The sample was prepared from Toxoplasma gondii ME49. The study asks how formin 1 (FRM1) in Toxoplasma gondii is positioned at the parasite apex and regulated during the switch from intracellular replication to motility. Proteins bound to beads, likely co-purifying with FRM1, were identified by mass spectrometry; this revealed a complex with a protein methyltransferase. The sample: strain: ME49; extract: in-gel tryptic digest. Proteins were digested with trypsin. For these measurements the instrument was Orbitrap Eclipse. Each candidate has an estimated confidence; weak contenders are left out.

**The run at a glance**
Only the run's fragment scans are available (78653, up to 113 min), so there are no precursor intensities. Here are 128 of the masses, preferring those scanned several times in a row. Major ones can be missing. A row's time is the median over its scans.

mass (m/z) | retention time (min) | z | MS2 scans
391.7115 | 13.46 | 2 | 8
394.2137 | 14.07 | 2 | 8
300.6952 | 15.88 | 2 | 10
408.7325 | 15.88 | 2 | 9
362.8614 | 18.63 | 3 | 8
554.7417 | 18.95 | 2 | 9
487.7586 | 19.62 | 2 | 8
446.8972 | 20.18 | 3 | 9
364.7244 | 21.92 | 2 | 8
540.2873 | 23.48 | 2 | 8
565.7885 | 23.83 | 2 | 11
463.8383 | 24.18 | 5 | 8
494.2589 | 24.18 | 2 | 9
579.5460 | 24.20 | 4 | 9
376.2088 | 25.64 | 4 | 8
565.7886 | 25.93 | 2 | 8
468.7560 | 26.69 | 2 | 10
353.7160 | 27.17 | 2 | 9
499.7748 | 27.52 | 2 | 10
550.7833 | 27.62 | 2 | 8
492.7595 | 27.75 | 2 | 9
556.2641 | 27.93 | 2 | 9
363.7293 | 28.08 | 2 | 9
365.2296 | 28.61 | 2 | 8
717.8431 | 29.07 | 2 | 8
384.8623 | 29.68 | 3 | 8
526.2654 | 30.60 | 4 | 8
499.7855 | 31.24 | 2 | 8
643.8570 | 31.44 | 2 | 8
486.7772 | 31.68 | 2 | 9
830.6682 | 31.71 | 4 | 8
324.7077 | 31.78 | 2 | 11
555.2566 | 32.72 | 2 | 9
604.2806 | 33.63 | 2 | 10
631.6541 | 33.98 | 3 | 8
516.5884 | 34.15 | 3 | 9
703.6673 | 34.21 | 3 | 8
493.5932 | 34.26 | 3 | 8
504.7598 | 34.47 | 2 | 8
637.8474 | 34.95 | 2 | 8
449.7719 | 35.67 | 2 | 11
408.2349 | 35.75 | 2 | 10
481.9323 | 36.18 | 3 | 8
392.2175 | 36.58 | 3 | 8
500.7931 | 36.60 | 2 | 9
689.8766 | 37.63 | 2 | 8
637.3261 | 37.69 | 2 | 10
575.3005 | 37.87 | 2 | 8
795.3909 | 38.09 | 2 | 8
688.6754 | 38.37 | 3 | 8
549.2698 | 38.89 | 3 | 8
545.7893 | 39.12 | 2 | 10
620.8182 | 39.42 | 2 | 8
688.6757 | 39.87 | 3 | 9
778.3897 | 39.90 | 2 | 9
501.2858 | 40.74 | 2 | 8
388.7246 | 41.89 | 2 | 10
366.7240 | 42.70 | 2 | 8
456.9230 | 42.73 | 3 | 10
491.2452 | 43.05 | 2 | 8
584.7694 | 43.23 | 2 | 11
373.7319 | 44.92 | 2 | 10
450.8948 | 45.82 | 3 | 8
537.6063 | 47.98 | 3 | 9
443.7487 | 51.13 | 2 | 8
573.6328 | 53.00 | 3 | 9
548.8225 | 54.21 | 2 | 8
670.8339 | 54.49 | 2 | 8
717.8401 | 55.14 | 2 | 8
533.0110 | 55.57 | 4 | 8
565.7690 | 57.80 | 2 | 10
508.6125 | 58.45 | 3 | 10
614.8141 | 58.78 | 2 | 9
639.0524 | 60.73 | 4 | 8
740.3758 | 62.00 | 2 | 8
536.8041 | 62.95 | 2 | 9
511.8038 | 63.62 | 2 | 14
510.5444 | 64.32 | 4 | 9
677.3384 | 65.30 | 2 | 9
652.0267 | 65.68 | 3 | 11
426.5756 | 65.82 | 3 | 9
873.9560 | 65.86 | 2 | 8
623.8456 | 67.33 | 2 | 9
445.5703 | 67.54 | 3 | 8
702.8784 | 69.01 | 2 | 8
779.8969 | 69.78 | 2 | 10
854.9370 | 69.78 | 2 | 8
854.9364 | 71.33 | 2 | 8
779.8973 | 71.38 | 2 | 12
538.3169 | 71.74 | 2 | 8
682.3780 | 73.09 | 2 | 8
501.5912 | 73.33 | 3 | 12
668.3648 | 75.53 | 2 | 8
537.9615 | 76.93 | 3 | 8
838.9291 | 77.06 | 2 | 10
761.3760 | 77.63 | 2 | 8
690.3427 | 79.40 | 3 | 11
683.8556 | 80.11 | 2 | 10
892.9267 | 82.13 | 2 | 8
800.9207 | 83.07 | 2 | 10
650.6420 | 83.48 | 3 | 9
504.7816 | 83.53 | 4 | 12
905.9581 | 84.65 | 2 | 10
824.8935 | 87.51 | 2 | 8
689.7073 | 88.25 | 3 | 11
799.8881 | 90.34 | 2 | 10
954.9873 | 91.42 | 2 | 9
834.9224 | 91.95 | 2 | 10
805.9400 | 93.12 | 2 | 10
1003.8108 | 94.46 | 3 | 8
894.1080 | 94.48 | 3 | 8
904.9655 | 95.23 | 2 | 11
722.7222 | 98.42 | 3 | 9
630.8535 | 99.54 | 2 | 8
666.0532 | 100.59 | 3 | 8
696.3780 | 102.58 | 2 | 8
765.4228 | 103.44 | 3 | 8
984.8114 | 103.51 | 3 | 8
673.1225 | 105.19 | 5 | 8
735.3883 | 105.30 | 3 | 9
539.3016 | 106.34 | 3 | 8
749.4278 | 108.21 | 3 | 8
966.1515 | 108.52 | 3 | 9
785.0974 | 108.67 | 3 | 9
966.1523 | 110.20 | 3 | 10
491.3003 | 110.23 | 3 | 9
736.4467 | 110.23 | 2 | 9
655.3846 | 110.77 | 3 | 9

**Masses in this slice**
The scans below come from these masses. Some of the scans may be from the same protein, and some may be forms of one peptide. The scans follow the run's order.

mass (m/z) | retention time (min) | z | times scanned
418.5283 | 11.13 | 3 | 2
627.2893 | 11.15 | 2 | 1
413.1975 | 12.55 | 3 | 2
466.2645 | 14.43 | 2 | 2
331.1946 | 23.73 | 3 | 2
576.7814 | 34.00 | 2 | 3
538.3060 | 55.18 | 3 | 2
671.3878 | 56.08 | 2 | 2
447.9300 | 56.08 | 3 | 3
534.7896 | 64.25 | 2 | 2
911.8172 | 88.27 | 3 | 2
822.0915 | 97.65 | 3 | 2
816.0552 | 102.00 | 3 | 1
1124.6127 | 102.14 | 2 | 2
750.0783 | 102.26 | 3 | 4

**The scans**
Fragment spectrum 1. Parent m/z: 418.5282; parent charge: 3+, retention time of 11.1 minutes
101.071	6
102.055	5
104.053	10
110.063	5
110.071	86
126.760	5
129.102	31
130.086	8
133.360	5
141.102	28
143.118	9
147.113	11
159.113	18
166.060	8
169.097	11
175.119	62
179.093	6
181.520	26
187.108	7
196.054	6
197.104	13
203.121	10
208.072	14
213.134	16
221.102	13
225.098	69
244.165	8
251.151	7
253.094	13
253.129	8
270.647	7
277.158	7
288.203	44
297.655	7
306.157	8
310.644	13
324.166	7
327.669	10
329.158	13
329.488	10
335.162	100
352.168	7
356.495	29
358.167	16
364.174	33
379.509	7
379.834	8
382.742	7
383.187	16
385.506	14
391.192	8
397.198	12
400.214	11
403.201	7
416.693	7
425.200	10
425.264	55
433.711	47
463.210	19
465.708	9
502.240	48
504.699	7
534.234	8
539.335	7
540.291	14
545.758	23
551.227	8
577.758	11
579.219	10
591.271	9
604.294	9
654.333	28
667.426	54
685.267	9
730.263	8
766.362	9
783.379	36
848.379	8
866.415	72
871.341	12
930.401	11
Sequences that fit:
1) VSHM[Oxidation]ENDHLR [firm]
From: Trypsin domain-containing protein (TGME49_262920, S8F4S0)
Identified fragments: {"110.071": "immonium H", "866.415": "y(7)-CH4SO", "175.119": "y(1)", "425.264": "y(3)", "502.240": "y(8)-CH4SO 2+", "433.711": "y(7)-CH4SO 2+", "288.203": "y(2)", "783.379": "y(6)", "356.495": "y(8) 3+", "654.333": "y(5)", "545.758": "y(9)-CH4SO 2+", "159.113": "a(2)", "383.187": "y(6)-H2O 2+", "213.134": "y(3) 2+", "385.506": "y(9) 3+", "540.291": "y(4)", "397.198": "p-CH4SO 3+", "577.758": "y(9) 2+", "930.401": "y(7)", "169.097": "b(2)-H2O", "104.053": "immonium M", "327.669": "y(5) 2+", "766.362": "y(6)-NH3", "465.708": "y(7) 2+", "306.157": "b(3)-H2O", "534.234": "y(8) 2+", "270.647": "y(4) 2+", "187.108": "b(2)", "324.166": "b(3)", "102.055": "immonium E"}

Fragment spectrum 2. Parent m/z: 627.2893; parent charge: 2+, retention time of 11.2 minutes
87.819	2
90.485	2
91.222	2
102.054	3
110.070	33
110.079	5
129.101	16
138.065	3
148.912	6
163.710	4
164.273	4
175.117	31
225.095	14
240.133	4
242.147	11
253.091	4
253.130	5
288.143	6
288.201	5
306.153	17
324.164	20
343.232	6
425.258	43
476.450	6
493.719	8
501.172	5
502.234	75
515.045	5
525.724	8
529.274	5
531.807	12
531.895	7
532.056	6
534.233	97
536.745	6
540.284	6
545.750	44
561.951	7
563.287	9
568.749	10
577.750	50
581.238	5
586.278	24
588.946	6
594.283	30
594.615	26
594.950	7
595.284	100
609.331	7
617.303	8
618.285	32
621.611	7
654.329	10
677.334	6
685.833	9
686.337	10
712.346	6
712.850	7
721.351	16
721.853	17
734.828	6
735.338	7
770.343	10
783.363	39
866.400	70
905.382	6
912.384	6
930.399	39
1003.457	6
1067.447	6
The same neutral mass as scan 1, at another charge and at about the same time. Recurring here: that scan's y(2), y(3), y(4), y(5), y(6), y(7), y(8) 2+ and y(9) 2+.
Sequences that fit:
1) VSHM[Oxidation]ENDHLR [firm]
From: Trypsin domain-containing protein (TGME49_262920, S8F4S0)
Identified fragments: {"595.284": "p-CH4SO 2+", "534.233": "y(8) 2+", "502.234": "y(8)-CH4SO 2+", "866.400": "y(7)-CH4SO", "577.750": "y(9) 2+", "545.750": "y(9)-CH4SO 2+", "425.258": "y(3)", "783.363": "y(6)", "930.399": "y(7)", "110.070": "immonium H", "175.117": "y(1)", "324.164": "b(3)", "306.153": "b(3)-H2O", "654.329": "y(5)", "568.749": "y(9)-H2O 2+", "525.724": "y(8)-NH3 2+", "912.384": "y(7)-H2O", "1003.457": "y(8)-CH4SO", "540.284": "y(4)", "288.201": "y(2)", "501.172": "int(SHM[Oxidation]E)", "102.054": "immonium E"}

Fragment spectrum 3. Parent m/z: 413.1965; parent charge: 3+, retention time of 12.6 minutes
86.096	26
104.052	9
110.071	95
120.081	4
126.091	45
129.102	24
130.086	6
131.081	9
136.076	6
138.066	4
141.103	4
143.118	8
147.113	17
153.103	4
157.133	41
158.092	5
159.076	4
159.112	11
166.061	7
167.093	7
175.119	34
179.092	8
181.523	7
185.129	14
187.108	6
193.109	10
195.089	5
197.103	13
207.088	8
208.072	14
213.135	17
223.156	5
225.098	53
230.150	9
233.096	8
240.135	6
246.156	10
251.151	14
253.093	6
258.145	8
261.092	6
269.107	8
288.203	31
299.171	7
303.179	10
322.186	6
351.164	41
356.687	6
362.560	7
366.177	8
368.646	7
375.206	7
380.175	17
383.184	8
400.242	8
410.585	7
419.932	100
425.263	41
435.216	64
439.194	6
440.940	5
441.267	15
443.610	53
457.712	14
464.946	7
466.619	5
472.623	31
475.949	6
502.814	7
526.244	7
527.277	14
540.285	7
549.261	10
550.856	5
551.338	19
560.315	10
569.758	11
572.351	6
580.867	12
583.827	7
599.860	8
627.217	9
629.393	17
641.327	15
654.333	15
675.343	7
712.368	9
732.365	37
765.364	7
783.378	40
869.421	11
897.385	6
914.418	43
Compared with scan 1, this peptide measures about 16.00 Da lighter. The peaks in common include that scan's b(2), y(1), y(2), y(3), y(3) 2+, y(4), y(5) and y(6). Shifted by that mass, divided by the ion's charge: scan 1's y(7) to 914.418, y(7) 2+ to 457.712, y(8) 2+ to 526.244, y(8) 3+ to 351.164, y(9) 2+ to 569.758.
Sequences that fit:
1) VSHMENDHLR [firm]
From: Trypsin domain-containing protein (TGME49_262920, S8F4S0)
Identified fragments: {"110.071": "immonium H", "914.418": "y(7)", "425.263": "y(3)", "351.164": "y(8) 3+", "783.378": "y(6)", "175.119": "y(1)", "288.203": "y(2)", "86.096": "immonium L/I", "380.175": "y(9) 3+", "213.135": "y(3) 2+", "654.333": "y(5)", "457.712": "y(7) 2+", "159.112": "a(2)", "569.758": "y(9) 2+", "104.052": "immonium M", "383.184": "y(6)-H2O 2+", "366.177": "int(DHL)", "765.364": "y(6)-H2O", "540.285": "y(4)", "526.244": "y(8) 2+", "897.385": "y(7)-NH3", "187.108": "b(2)", "158.092": "y(1)-NH3"}

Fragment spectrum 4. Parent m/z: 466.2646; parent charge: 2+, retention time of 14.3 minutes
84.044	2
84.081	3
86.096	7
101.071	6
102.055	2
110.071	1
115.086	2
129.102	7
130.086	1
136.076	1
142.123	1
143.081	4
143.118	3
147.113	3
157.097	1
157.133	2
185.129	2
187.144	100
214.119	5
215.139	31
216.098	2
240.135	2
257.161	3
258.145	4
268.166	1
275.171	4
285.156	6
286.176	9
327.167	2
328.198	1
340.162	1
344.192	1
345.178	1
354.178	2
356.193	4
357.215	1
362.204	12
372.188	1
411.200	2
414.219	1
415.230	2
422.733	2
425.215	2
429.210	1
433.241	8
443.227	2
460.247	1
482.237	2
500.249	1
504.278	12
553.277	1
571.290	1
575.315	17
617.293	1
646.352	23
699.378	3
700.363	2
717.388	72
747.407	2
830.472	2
Sequences that fit:
1) TLAAAAASQK [firm]
From: Trypsin domain-containing protein (TGME49_262920, S8F4S0)
Identified fragments: {"187.144": "a(2)", "717.388": "y(8)", "215.139": "b(2)", "646.352": "y(7)", "575.315": "y(6)", "362.204": "y(3)", "504.278": "y(5)", "286.176": "b(3)", "433.241": "y(4)", "129.102": "y(1)-H2O", "86.096": "immonium L/I", "101.071": "immonium Q", "285.156": "int(AAAA)", "214.119": "int(AAA)", "143.081": "int(AA)", "275.171": "y(2)", "258.145": "y(2)-NH3", "257.161": "y(2)-H2O", "147.113": "y(1)", "699.378": "y(8)-H2O", "84.081": "immonium K-NH3", "115.086": "int(AA-CO)", "84.044": "immonium Q-NH3", "830.472": "y(9)", "216.098": "int(SQ)", "157.133": "int(LA-CO)", "185.129": "int(LA)", "415.230": "y(4)-H2O", "700.363": "y(8)-NH3", "357.215": "b(4)", "268.166": "b(3)-H2O", "130.086": "y(1)-NH3", "345.178": "y(3)-NH3", "344.192": "y(3)-H2O"}

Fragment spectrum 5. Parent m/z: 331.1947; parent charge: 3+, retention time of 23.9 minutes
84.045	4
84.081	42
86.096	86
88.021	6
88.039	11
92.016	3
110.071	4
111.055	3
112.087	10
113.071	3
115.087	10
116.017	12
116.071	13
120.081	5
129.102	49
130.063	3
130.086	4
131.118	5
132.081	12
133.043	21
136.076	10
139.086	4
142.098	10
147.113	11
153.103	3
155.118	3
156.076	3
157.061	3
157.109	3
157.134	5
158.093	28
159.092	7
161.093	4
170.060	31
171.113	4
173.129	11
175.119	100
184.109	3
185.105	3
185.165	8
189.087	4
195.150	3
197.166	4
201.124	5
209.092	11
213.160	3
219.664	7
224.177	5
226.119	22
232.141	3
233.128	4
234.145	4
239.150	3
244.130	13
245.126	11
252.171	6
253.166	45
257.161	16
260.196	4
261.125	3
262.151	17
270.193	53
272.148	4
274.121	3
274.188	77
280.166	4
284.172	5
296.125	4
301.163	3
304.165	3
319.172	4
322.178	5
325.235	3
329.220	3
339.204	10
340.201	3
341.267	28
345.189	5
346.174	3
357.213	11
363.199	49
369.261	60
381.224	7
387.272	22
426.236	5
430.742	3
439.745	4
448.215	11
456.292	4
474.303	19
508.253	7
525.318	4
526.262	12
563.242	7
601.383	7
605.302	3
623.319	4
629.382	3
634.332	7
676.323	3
Sequences that fit:
1) IRVPYTSR [firm]
From: Trypsin domain-containing protein (TGME49_262920, S8F4S0)
Identified fragments: {"175.119": "y(1)", "86.096": "immonium L/I", "369.261": "b(3)", "270.193": "b(2)", "363.199": "y(3)", "253.166": "b(2)-NH3", "341.267": "a(3)", "158.093": "y(1)-NH3", "262.151": "y(2)", "526.262": "y(4)", "245.126": "y(2)-NH3", "136.076": "immonium Y", "112.087": "immonium R-NH3", "601.383": "a(5)", "508.253": "y(4)-H2O", "345.189": "y(3)-H2O", "439.745": "y(7) 2+", "189.087": "int(TS)", "233.128": "int(PY-CO)", "623.319": "y(5)", "161.093": "int(TS-CO)", "157.109": "y(1)-H2O", "346.174": "y(3)-NH3", "629.382": "b(5)", "430.742": "y(7)-H2O 2+", "605.302": "y(5)-H2O", "261.125": "int(PY)"}
Apparently also in the isolation window: DKIC[Carbamidomethyl]SLVR (3+), giving b(2) 244.130, y(2) 274.188, b(3) 357.213, y(3) 387.272, y(4) 474.303, y(5) 634.332

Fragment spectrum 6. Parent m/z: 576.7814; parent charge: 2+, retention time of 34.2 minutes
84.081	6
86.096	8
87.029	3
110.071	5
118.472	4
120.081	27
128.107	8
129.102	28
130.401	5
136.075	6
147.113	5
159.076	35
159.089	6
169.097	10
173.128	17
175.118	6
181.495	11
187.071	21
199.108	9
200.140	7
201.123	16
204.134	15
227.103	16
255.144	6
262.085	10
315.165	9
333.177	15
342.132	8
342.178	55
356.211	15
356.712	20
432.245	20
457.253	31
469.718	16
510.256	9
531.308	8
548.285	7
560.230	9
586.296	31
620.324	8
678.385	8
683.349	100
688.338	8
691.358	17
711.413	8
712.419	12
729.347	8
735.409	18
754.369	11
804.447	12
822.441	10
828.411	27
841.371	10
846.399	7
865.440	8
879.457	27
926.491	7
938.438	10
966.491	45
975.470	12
Sequences that fit:
1) DASGSGFVVEGK [firm]
From: Trypsin domain-containing protein (TGME49_262920, S8F4S0)
Identified fragments: {"966.491": "y(10)", "159.076": "a(2)", "129.102": "y(1)-H2O", "120.081": "immonium F", "879.457": "y(9)", "187.071": "b(2)", "432.245": "y(4)", "735.409": "y(7)", "204.134": "y(2)", "333.177": "y(3)", "822.441": "y(8)", "510.256": "y(11)-H2O 2+", "315.165": "y(3)-H2O", "531.308": "y(5)", "678.385": "y(6)", "84.081": "immonium K-NH3", "147.113": "y(1)"}

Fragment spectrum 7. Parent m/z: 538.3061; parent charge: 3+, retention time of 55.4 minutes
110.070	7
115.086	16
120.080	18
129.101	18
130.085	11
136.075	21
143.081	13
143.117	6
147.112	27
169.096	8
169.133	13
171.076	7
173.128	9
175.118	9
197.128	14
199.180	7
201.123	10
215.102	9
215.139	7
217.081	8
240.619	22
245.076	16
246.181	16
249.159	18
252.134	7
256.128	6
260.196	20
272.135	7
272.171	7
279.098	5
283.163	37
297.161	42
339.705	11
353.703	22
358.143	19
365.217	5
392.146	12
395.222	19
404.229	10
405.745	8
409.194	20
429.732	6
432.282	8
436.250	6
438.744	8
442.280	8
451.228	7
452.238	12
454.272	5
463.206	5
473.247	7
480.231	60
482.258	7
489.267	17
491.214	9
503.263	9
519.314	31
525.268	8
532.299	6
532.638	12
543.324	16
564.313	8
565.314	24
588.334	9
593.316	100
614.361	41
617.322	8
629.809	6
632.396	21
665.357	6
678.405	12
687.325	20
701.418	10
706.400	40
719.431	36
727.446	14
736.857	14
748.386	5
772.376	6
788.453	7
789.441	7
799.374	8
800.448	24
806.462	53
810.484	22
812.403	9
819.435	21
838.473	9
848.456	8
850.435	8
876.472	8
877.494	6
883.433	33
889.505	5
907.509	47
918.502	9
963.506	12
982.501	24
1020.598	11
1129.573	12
Sequences that fit:
1) DRHALLTSSLSSVVK [firm]
From: Trypsin domain-containing protein (TGME49_262920, S8F4S0)
Identified fragments: {"593.316": "b(5)", "480.231": "b(4)", "806.462": "y(8)", "907.509": "y(9)", "297.161": "b(5) 2+", "706.400": "b(6)", "719.431": "y(7)", "519.314": "y(5)", "147.112": "y(1)", "240.619": "b(4) 2+", "353.703": "b(6) 2+", "632.396": "y(6)", "409.194": "b(3)", "395.222": "b(7)-H2O 2+", "129.101": "y(1)-H2O", "246.181": "y(2)", "197.128": "int(LT-H2O)", "678.405": "a(6)", "963.506": "b(9)-H2O", "452.238": "a(4)", "130.085": "y(1)-NH3", "1020.598": "y(10)", "201.123": "int(SL)", "701.418": "y(7)-H2O", "404.229": "b(7) 2+", "173.128": "y(3) 2+", "432.282": "y(4)", "876.472": "b(8)-H2O", "482.258": "b(9)-H2O 2+", "215.139": "int(LT)", "110.070": "immonium H", "272.135": "b(2)", "789.441": "b(7)-H2O", "788.453": "y(8)-H2O", "532.299": "p-H2O 3+", "889.505": "y(9)-H2O", "463.206": "b(4)-NH3"}
Apparently also in the isolation window: AAVDEFVAM[Oxidation]NEFKK (3+), giving b(2) 143.081, y(5) 665.357, y(7) 883.433, y(8) 982.501, y(9) 1129.573

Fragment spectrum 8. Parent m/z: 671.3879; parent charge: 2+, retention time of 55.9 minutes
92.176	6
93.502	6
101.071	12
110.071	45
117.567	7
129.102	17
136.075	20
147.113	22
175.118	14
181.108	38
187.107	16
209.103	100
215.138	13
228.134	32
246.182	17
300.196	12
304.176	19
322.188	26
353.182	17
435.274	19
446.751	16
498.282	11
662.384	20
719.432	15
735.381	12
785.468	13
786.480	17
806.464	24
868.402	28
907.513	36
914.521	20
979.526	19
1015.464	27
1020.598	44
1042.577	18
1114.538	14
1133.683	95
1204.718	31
Compared with scan 7, this peptide measures about 271.14 Da lighter. The peaks in common include scan 7's y(1), y(2), y(7), y(8), y(9) and y(10). Moved by the same mass: that scan's b(5) to 322.188 (b(3) here), b(6) to 435.274 (b(4) here).
Sequences that fit:
1) HALLTSSLSSVVK [firm]
From: Trypsin domain-containing protein (TGME49_262920, S8F4S0)
Identified fragments: {"209.103": "b(2)", "1133.683": "y(11)", "110.071": "immonium H", "1020.598": "y(10)", "181.108": "a(2)", "907.513": "y(9)", "1204.718": "y(12)", "322.188": "b(3)", "806.464": "y(8)", "147.113": "y(1)", "662.384": "p-H2O 2+", "435.274": "b(4)", "304.176": "b(3)-H2O", "979.526": "b(10)-H2O", "129.102": "y(1)-H2O", "246.182": "y(2)", "187.107": "int(SV)", "446.751": "b(9)-H2O 2+", "719.432": "y(7)", "215.138": "int(LT)"}

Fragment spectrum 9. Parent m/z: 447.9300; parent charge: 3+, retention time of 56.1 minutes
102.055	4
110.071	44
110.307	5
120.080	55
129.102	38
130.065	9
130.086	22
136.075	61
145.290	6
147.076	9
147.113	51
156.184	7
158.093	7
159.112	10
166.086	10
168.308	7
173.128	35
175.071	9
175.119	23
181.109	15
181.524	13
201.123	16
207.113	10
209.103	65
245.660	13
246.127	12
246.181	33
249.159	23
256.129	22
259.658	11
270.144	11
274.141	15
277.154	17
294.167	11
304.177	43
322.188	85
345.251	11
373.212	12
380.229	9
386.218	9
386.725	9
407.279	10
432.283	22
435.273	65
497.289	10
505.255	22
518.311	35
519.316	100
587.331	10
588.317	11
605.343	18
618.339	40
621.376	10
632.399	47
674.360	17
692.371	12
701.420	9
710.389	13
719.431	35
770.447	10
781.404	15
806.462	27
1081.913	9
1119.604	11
The same neutral mass as scan 8, in a different charge state and at about the same time. The peaks in common include that scan's b(2), b(3), b(4), y(1), y(2), y(7) and y(8).
Sequences that fit:
1) HALLTSSLSSVVK [firm]
From: Trypsin domain-containing protein (TGME49_262920, S8F4S0)
Identified fragments: {"519.316": "y(5)", "322.188": "b(3)", "435.273": "b(4)", "209.103": "b(2)", "147.113": "y(1)", "632.399": "y(6)", "110.071": "immonium H", "304.177": "b(3)-H2O", "129.102": "y(1)-H2O", "719.431": "y(7)", "173.128": "y(3) 2+", "518.311": "b(5)-H2O", "246.181": "y(2)", "806.462": "y(8)", "130.086": "y(1)-NH3", "432.283": "y(4)", "256.129": "int(SSV-H2O)", "605.343": "b(6)-H2O", "201.123": "int(SL)", "181.109": "a(2)", "274.141": "int(SSV)", "710.389": "b(7)", "692.371": "b(7)-H2O", "373.212": "int(SSVV)", "259.658": "b(5)-H2O 2+", "345.251": "y(3)", "407.279": "a(4)", "701.420": "y(7)-H2O", "147.076": "int(SS-CO)", "175.071": "int(SS)"}

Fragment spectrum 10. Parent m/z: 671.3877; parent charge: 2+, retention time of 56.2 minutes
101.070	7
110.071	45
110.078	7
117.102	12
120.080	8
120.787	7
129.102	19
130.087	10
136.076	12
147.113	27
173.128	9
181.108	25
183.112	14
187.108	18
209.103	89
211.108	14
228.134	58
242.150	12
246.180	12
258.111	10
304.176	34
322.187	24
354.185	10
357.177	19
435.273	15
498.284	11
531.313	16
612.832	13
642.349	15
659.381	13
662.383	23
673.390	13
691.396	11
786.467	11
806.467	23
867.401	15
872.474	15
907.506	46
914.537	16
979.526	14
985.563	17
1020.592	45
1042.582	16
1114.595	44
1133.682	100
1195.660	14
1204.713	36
Same precursor as scan 8 and at about the same time. The peaks in common include scan 8's b(4), y(1), y(2), y(8), y(9), y(10), y(11) and y(12).
Sequences that fit:
1) HALLTSSLSSVVK [firm]
From: Trypsin domain-containing protein (TGME49_262920, S8F4S0)
Identified fragments: {"1133.682": "y(11)", "209.103": "b(2)", "907.506": "y(9)", "110.071": "immonium H", "1020.592": "y(10)", "1204.713": "y(12)", "304.176": "b(3)-H2O", "147.113": "y(1)", "181.108": "a(2)", "322.187": "b(3)", "662.383": "p-H2O 2+", "806.467": "y(8)", "129.102": "y(1)-H2O", "187.108": "int(SV)", "435.273": "b(4)", "1195.660": "b(12)", "979.526": "b(10)-H2O", "246.180": "y(2)", "130.087": "y(1)-NH3"}

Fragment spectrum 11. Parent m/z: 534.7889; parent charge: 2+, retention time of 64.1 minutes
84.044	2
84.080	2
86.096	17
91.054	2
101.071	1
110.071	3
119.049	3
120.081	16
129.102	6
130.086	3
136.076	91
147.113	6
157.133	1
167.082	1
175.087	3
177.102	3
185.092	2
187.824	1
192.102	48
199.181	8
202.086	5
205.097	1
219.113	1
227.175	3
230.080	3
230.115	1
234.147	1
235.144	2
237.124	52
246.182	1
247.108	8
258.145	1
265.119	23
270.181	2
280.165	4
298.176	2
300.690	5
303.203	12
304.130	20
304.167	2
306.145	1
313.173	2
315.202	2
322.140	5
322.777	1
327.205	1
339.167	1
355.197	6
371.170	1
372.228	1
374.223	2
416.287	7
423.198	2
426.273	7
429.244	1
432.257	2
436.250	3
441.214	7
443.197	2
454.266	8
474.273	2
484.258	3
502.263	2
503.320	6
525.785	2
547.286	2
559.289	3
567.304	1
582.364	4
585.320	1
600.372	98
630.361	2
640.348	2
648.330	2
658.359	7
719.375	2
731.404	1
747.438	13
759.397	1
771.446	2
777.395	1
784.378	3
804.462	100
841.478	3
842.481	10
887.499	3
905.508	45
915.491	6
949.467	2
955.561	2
Sequences that fit:
1) YTGFPSLGVK [firm]
From: Trypsin domain-containing protein (TGME49_262920, S8F4S0)
Identified fragments: {"804.462": "y(8)", "600.372": "y(6)", "136.076": "immonium Y", "237.124": "a(2)", "905.508": "y(9)", "265.119": "b(2)", "304.130": "b(3)-H2O", "86.096": "immonium L/I", "120.081": "immonium F", "747.438": "y(7)", "303.203": "y(3)", "247.108": "b(2)-H2O", "454.266": "int(PSLGV)", "416.287": "y(4)", "503.320": "y(5)", "355.197": "int(PSLG)", "147.113": "y(1)", "129.102": "y(1)-H2O", "300.690": "y(6) 2+", "322.140": "b(3)", "582.364": "y(6)-H2O", "280.165": "int(PSL-H2O)", "887.499": "y(9)-H2O", "177.102": "int(GF-CO)", "130.086": "y(1)-NH3", "298.176": "int(PSL)", "84.080": "immonium K-NH3", "185.092": "int(PS)", "525.785": "p-H2O 2+", "270.181": "int(LGV)", "374.223": "y(7) 2+", "167.082": "int(PS-H2O)", "306.145": "int(TGF)", "205.097": "int(GF)", "246.182": "y(2)", "258.145": "int(SLG)"}

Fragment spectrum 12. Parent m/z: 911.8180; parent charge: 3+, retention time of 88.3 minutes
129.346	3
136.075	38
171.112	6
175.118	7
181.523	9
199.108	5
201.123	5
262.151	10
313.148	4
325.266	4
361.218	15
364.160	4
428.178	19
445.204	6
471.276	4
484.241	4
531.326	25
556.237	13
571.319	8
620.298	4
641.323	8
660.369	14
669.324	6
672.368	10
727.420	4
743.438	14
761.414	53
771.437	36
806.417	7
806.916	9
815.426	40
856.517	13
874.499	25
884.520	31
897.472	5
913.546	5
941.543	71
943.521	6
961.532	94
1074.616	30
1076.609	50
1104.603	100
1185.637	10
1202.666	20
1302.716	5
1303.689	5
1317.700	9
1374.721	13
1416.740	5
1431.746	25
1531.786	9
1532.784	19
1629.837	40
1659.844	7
Sequences that fit:
1) LRDSVTVLGYPTGGDQLSITEGIVSR [firm]
From: Trypsin domain-containing protein (TGME49_262920, S8F4S0)
Identified fragments: {"1104.603": "b(10)", "961.532": "y(9)", "941.543": "b(9)", "761.414": "y(7)", "1076.609": "a(10)", "815.426": "y(16) 2+", "1629.837": "y(16)", "136.075": "immonium Y", "771.437": "b(7)", "884.520": "b(8)", "1074.616": "y(10)", "1431.746": "y(14)", "531.326": "y(5)", "874.499": "y(8)", "1202.666": "y(11)", "428.178": "int(PTGGD)", "1532.784": "y(15)", "361.218": "y(3)", "660.369": "y(6)", "743.438": "a(7)", "1374.721": "y(13)", "556.237": "int(PTGGDQ)", "262.151": "y(2)", "672.368": "b(6)", "1185.637": "y(11)-NH3", "1317.700": "y(12)", "1531.786": "b(15)", "806.916": "y(16)-NH3 2+", "571.319": "b(5)", "806.417": "y(16)-H2O 2+", "1659.844": "b(16)", "175.118": "y(1)", "943.521": "y(9)-H2O", "171.112": "int(LG)", "913.546": "a(9)", "1416.740": "b(14)", "201.123": "int(VT)", "199.108": "int(PT)", "1302.716": "b(12)", "471.276": "b(9) 2+", "313.148": "int(PTGG)"}

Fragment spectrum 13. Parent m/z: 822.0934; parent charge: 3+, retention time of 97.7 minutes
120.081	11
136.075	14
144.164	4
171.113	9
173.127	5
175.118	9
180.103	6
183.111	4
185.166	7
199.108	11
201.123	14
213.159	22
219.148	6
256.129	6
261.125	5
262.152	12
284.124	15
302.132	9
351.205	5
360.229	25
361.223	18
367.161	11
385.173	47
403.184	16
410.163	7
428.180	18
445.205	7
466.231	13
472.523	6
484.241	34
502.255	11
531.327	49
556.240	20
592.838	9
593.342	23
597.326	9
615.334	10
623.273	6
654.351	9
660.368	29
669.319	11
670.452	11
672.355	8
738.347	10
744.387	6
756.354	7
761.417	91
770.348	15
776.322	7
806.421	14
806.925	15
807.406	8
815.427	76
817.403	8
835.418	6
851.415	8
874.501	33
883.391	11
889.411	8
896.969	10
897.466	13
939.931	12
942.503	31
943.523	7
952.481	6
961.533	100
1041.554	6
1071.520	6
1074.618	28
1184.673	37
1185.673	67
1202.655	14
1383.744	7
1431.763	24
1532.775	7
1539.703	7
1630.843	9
Relative to scan 12, this peptide measures about 269.17 Da lighter. Recurring here: that scan's y(7), y(8), y(9), y(10), y(11), y(14), y(15) and y(16) 2+. Shifted by that mass: that scan's b(6) to 403.184 (b(4) here), b(7) to 502.255 (b(5) here), b(8) to 615.334 (b(6) here), b(9) to 672.355 (b(7) here), b(10) to 835.418 (b(8) here).
Sequences that fit:
1) DSVTVLGYPTGGDQLSITEGIVSR [firm]
From: Trypsin domain-containing protein (TGME49_262920, S8F4S0)
Identified fragments: {"961.533": "y(9)", "761.417": "y(7)", "815.427": "y(16) 2+", "531.327": "y(5)", "385.173": "b(4)-H2O", "1184.673": "y(11)-H2O", "484.241": "b(5)-H2O", "874.501": "y(8)", "660.368": "y(6)", "1074.618": "y(10)", "1431.763": "y(14)", "213.159": "int(VL)", "556.240": "int(PTGGDQ)", "361.223": "y(3)", "428.180": "int(PTGGD)", "403.184": "b(4)", "284.124": "b(3)-H2O", "806.925": "y(16)-NH3 2+", "136.075": "immonium Y", "1202.655": "y(11)", "201.123": "int(VT)", "806.421": "y(16)-H2O 2+", "897.466": "y(17) 2+ M+1", "262.152": "y(2)", "199.108": "int(PT)", "502.255": "b(5)", "615.334": "b(6)", "896.969": "y(17) 2+", "175.118": "y(1)", "654.351": "b(7)-H2O", "171.113": "int(LG)", "597.326": "b(6)-H2O", "592.838": "y(11)-H2O 2+", "302.132": "b(3)", "672.355": "b(7)", "817.403": "b(8)-H2O", "943.523": "y(9)-H2O", "1532.775": "y(15)", "185.166": "int(VL-CO)", "744.387": "y(7)-NH3", "835.418": "b(8)", "256.129": "int(PTG)", "173.127": "int(VT-CO)", "261.125": "int(YP)"}

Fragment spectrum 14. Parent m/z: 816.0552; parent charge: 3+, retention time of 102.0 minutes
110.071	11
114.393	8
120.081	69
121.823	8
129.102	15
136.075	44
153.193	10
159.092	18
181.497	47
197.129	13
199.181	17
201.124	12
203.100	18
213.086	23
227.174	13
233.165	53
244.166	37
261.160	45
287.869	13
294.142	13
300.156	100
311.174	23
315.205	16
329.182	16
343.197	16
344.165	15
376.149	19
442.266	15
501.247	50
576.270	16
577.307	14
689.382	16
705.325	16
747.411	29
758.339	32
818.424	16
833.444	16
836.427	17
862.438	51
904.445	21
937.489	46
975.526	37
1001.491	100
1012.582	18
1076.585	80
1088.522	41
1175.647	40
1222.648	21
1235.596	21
Sequences that fit:
1) IFVDITM[Oxidation]PDYFSPWQM[Oxidation]QAPK [good]
From: Trypsin domain-containing protein (TGME49_262920, S8F4S0)
Identified fragments: {"1001.491": "y(8)", "120.081": "immonium F", "233.165": "a(2)", "501.247": "y(8) 2+", "937.489": "y(8)-CH4SO", "261.160": "b(2)", "136.075": "immonium Y", "1088.522": "y(9)", "244.166": "y(2)", "1235.596": "y(10)", "904.445": "y(7)", "376.149": "int(PDY)", "159.092": "immonium W", "836.427": "b(7)", "818.424": "b(7)-H2O", "689.382": "b(6)", "315.205": "y(3)", "129.102": "y(1)-H2O"}

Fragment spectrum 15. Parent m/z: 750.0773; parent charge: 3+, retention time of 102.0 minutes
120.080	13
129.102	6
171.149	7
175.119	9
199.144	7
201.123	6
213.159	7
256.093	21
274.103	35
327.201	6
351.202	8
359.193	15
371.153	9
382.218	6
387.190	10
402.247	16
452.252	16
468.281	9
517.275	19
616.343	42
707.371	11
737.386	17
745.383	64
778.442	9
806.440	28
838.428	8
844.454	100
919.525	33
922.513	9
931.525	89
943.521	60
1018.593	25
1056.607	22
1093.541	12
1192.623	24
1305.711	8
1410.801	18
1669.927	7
Sequences that fit:
1) ASDLPPGVTPTGVLVVEVDNLR [firm]
From: Trypsin domain-containing protein (TGME49_262920, S8F4S0)
Identified fragments: {"844.454": "y(7)", "931.525": "y(18) 2+", "745.383": "y(6)", "943.521": "y(8)", "616.343": "y(5)", "274.103": "b(3)", "1192.623": "b(13)", "1056.607": "y(9)", "256.093": "b(3)-H2O", "517.275": "y(4)", "1410.801": "y(13)", "737.386": "b(8)", "452.252": "int(PPGVT)", "402.247": "y(3)", "359.193": "a(4)", "387.190": "b(4)", "175.119": "y(1)", "922.513": "y(18)-H2O 2+", "468.281": "int(PTGVL)", "1305.711": "b(14)", "838.428": "b(9)", "351.202": "int(PPGV)", "213.159": "int(VL)", "171.149": "int(VV-CO)", "199.144": "int(VV)", "201.123": "int(VT)"}

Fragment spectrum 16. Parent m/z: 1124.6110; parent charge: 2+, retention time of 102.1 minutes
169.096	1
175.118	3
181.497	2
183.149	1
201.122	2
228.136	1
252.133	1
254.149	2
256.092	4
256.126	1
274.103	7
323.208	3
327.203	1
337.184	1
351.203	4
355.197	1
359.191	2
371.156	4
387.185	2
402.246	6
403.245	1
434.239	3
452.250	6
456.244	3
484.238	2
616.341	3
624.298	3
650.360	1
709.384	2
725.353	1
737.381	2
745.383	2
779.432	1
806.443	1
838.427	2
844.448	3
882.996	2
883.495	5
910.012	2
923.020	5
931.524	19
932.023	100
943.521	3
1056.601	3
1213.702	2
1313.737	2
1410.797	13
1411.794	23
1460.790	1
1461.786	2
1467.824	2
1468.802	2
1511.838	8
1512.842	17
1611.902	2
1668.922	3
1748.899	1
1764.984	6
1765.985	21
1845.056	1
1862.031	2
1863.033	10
Same neutral mass as scan 15, in a different charge state and at about the same time. Recurring here: scan 15's y(3), y(5), y(6), y(7), y(8), y(9), y(13) and y(18) 2+.
Sequences that fit:
1) ASDLPPGVTPTGVLVVEVDNLR [firm]
From: Trypsin domain-containing protein (TGME49_262920, S8F4S0)
Identified fragments: {"1411.794": "y(13) M+1", "931.524": "y(18) 2+", "1410.797": "y(13)", "1511.838": "y(14)", "274.103": "b(3)", "452.250": "int(PPGVT)", "1764.984": "y(17)", "402.246": "y(3)", "351.203": "int(PPGV)", "256.092": "b(3)-H2O", "844.448": "y(7)", "456.244": "a(5)", "616.341": "y(5)", "943.521": "y(8)", "1056.601": "y(9)", "175.118": "y(1)", "359.191": "a(4)", "1862.031": "y(18)", "745.383": "y(6)", "737.381": "b(8)", "709.384": "a(8)", "484.238": "b(5)", "882.996": "y(17) 2+", "387.185": "b(4)", "838.427": "b(9)", "1313.737": "y(12)", "254.149": "int(PGV)", "355.197": "int(PGVT)", "252.133": "int(PPG)"}

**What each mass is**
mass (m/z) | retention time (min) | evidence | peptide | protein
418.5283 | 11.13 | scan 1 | VSHM[Oxidation]ENDHLR | Trypsin domain-containing protein (S8F4S0)
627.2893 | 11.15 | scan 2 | VSHM[Oxidation]ENDHLR | Trypsin domain-containing protein (S8F4S0)
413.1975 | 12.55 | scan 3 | VSHMENDHLR | Trypsin domain-containing protein (S8F4S0)
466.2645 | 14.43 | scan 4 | TLAAAAASQK | Trypsin domain-containing protein (S8F4S0)
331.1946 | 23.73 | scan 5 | IRVPYTSR | Trypsin domain-containing protein (S8F4S0)
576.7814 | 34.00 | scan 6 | DASGSGFVVEGK | Trypsin domain-containing protein (S8F4S0)
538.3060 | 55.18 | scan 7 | DRHALLTSSLSSVVK | Trypsin domain-containing protein (S8F4S0)
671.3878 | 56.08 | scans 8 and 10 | HALLTSSLSSVVK | Trypsin domain-containing protein (S8F4S0)
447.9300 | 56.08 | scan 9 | HALLTSSLSSVVK | Trypsin domain-containing protein (S8F4S0)
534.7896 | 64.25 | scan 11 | YTGFPSLGVK | Trypsin domain-containing protein (S8F4S0)
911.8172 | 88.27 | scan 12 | LRDSVTVLGYPTGGDQLSITEGIVSR | Trypsin domain-containing protein (S8F4S0)
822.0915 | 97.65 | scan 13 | DSVTVLGYPTGGDQLSITEGIVSR | Trypsin domain-containing protein (S8F4S0)
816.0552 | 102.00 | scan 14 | IFVDITM[Oxidation]PDYFSPWQM[Oxidation]QAPK | Trypsin domain-containing protein (S8F4S0)
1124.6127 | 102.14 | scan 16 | ASDLPPGVTPTGVLVVEVDNLR | Trypsin domain-containing protein (S8F4S0)
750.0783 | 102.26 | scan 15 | ASDLPPGVTPTGVLVVEVDNLR | Trypsin domain-containing protein (S8F4S0)

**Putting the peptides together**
- Scans 1, 2, 3, 4, 5, 6, 7, 8, 9, 10, 11, 12, 13, 14, 15 and 16: 11 peptides of Trypsin domain-containing protein (TGME49_262920, S8F4S0). These scans cover residues 141-150, 156-202, 266-291, 364-383, 393-414 and 423-430 of its 972 residues.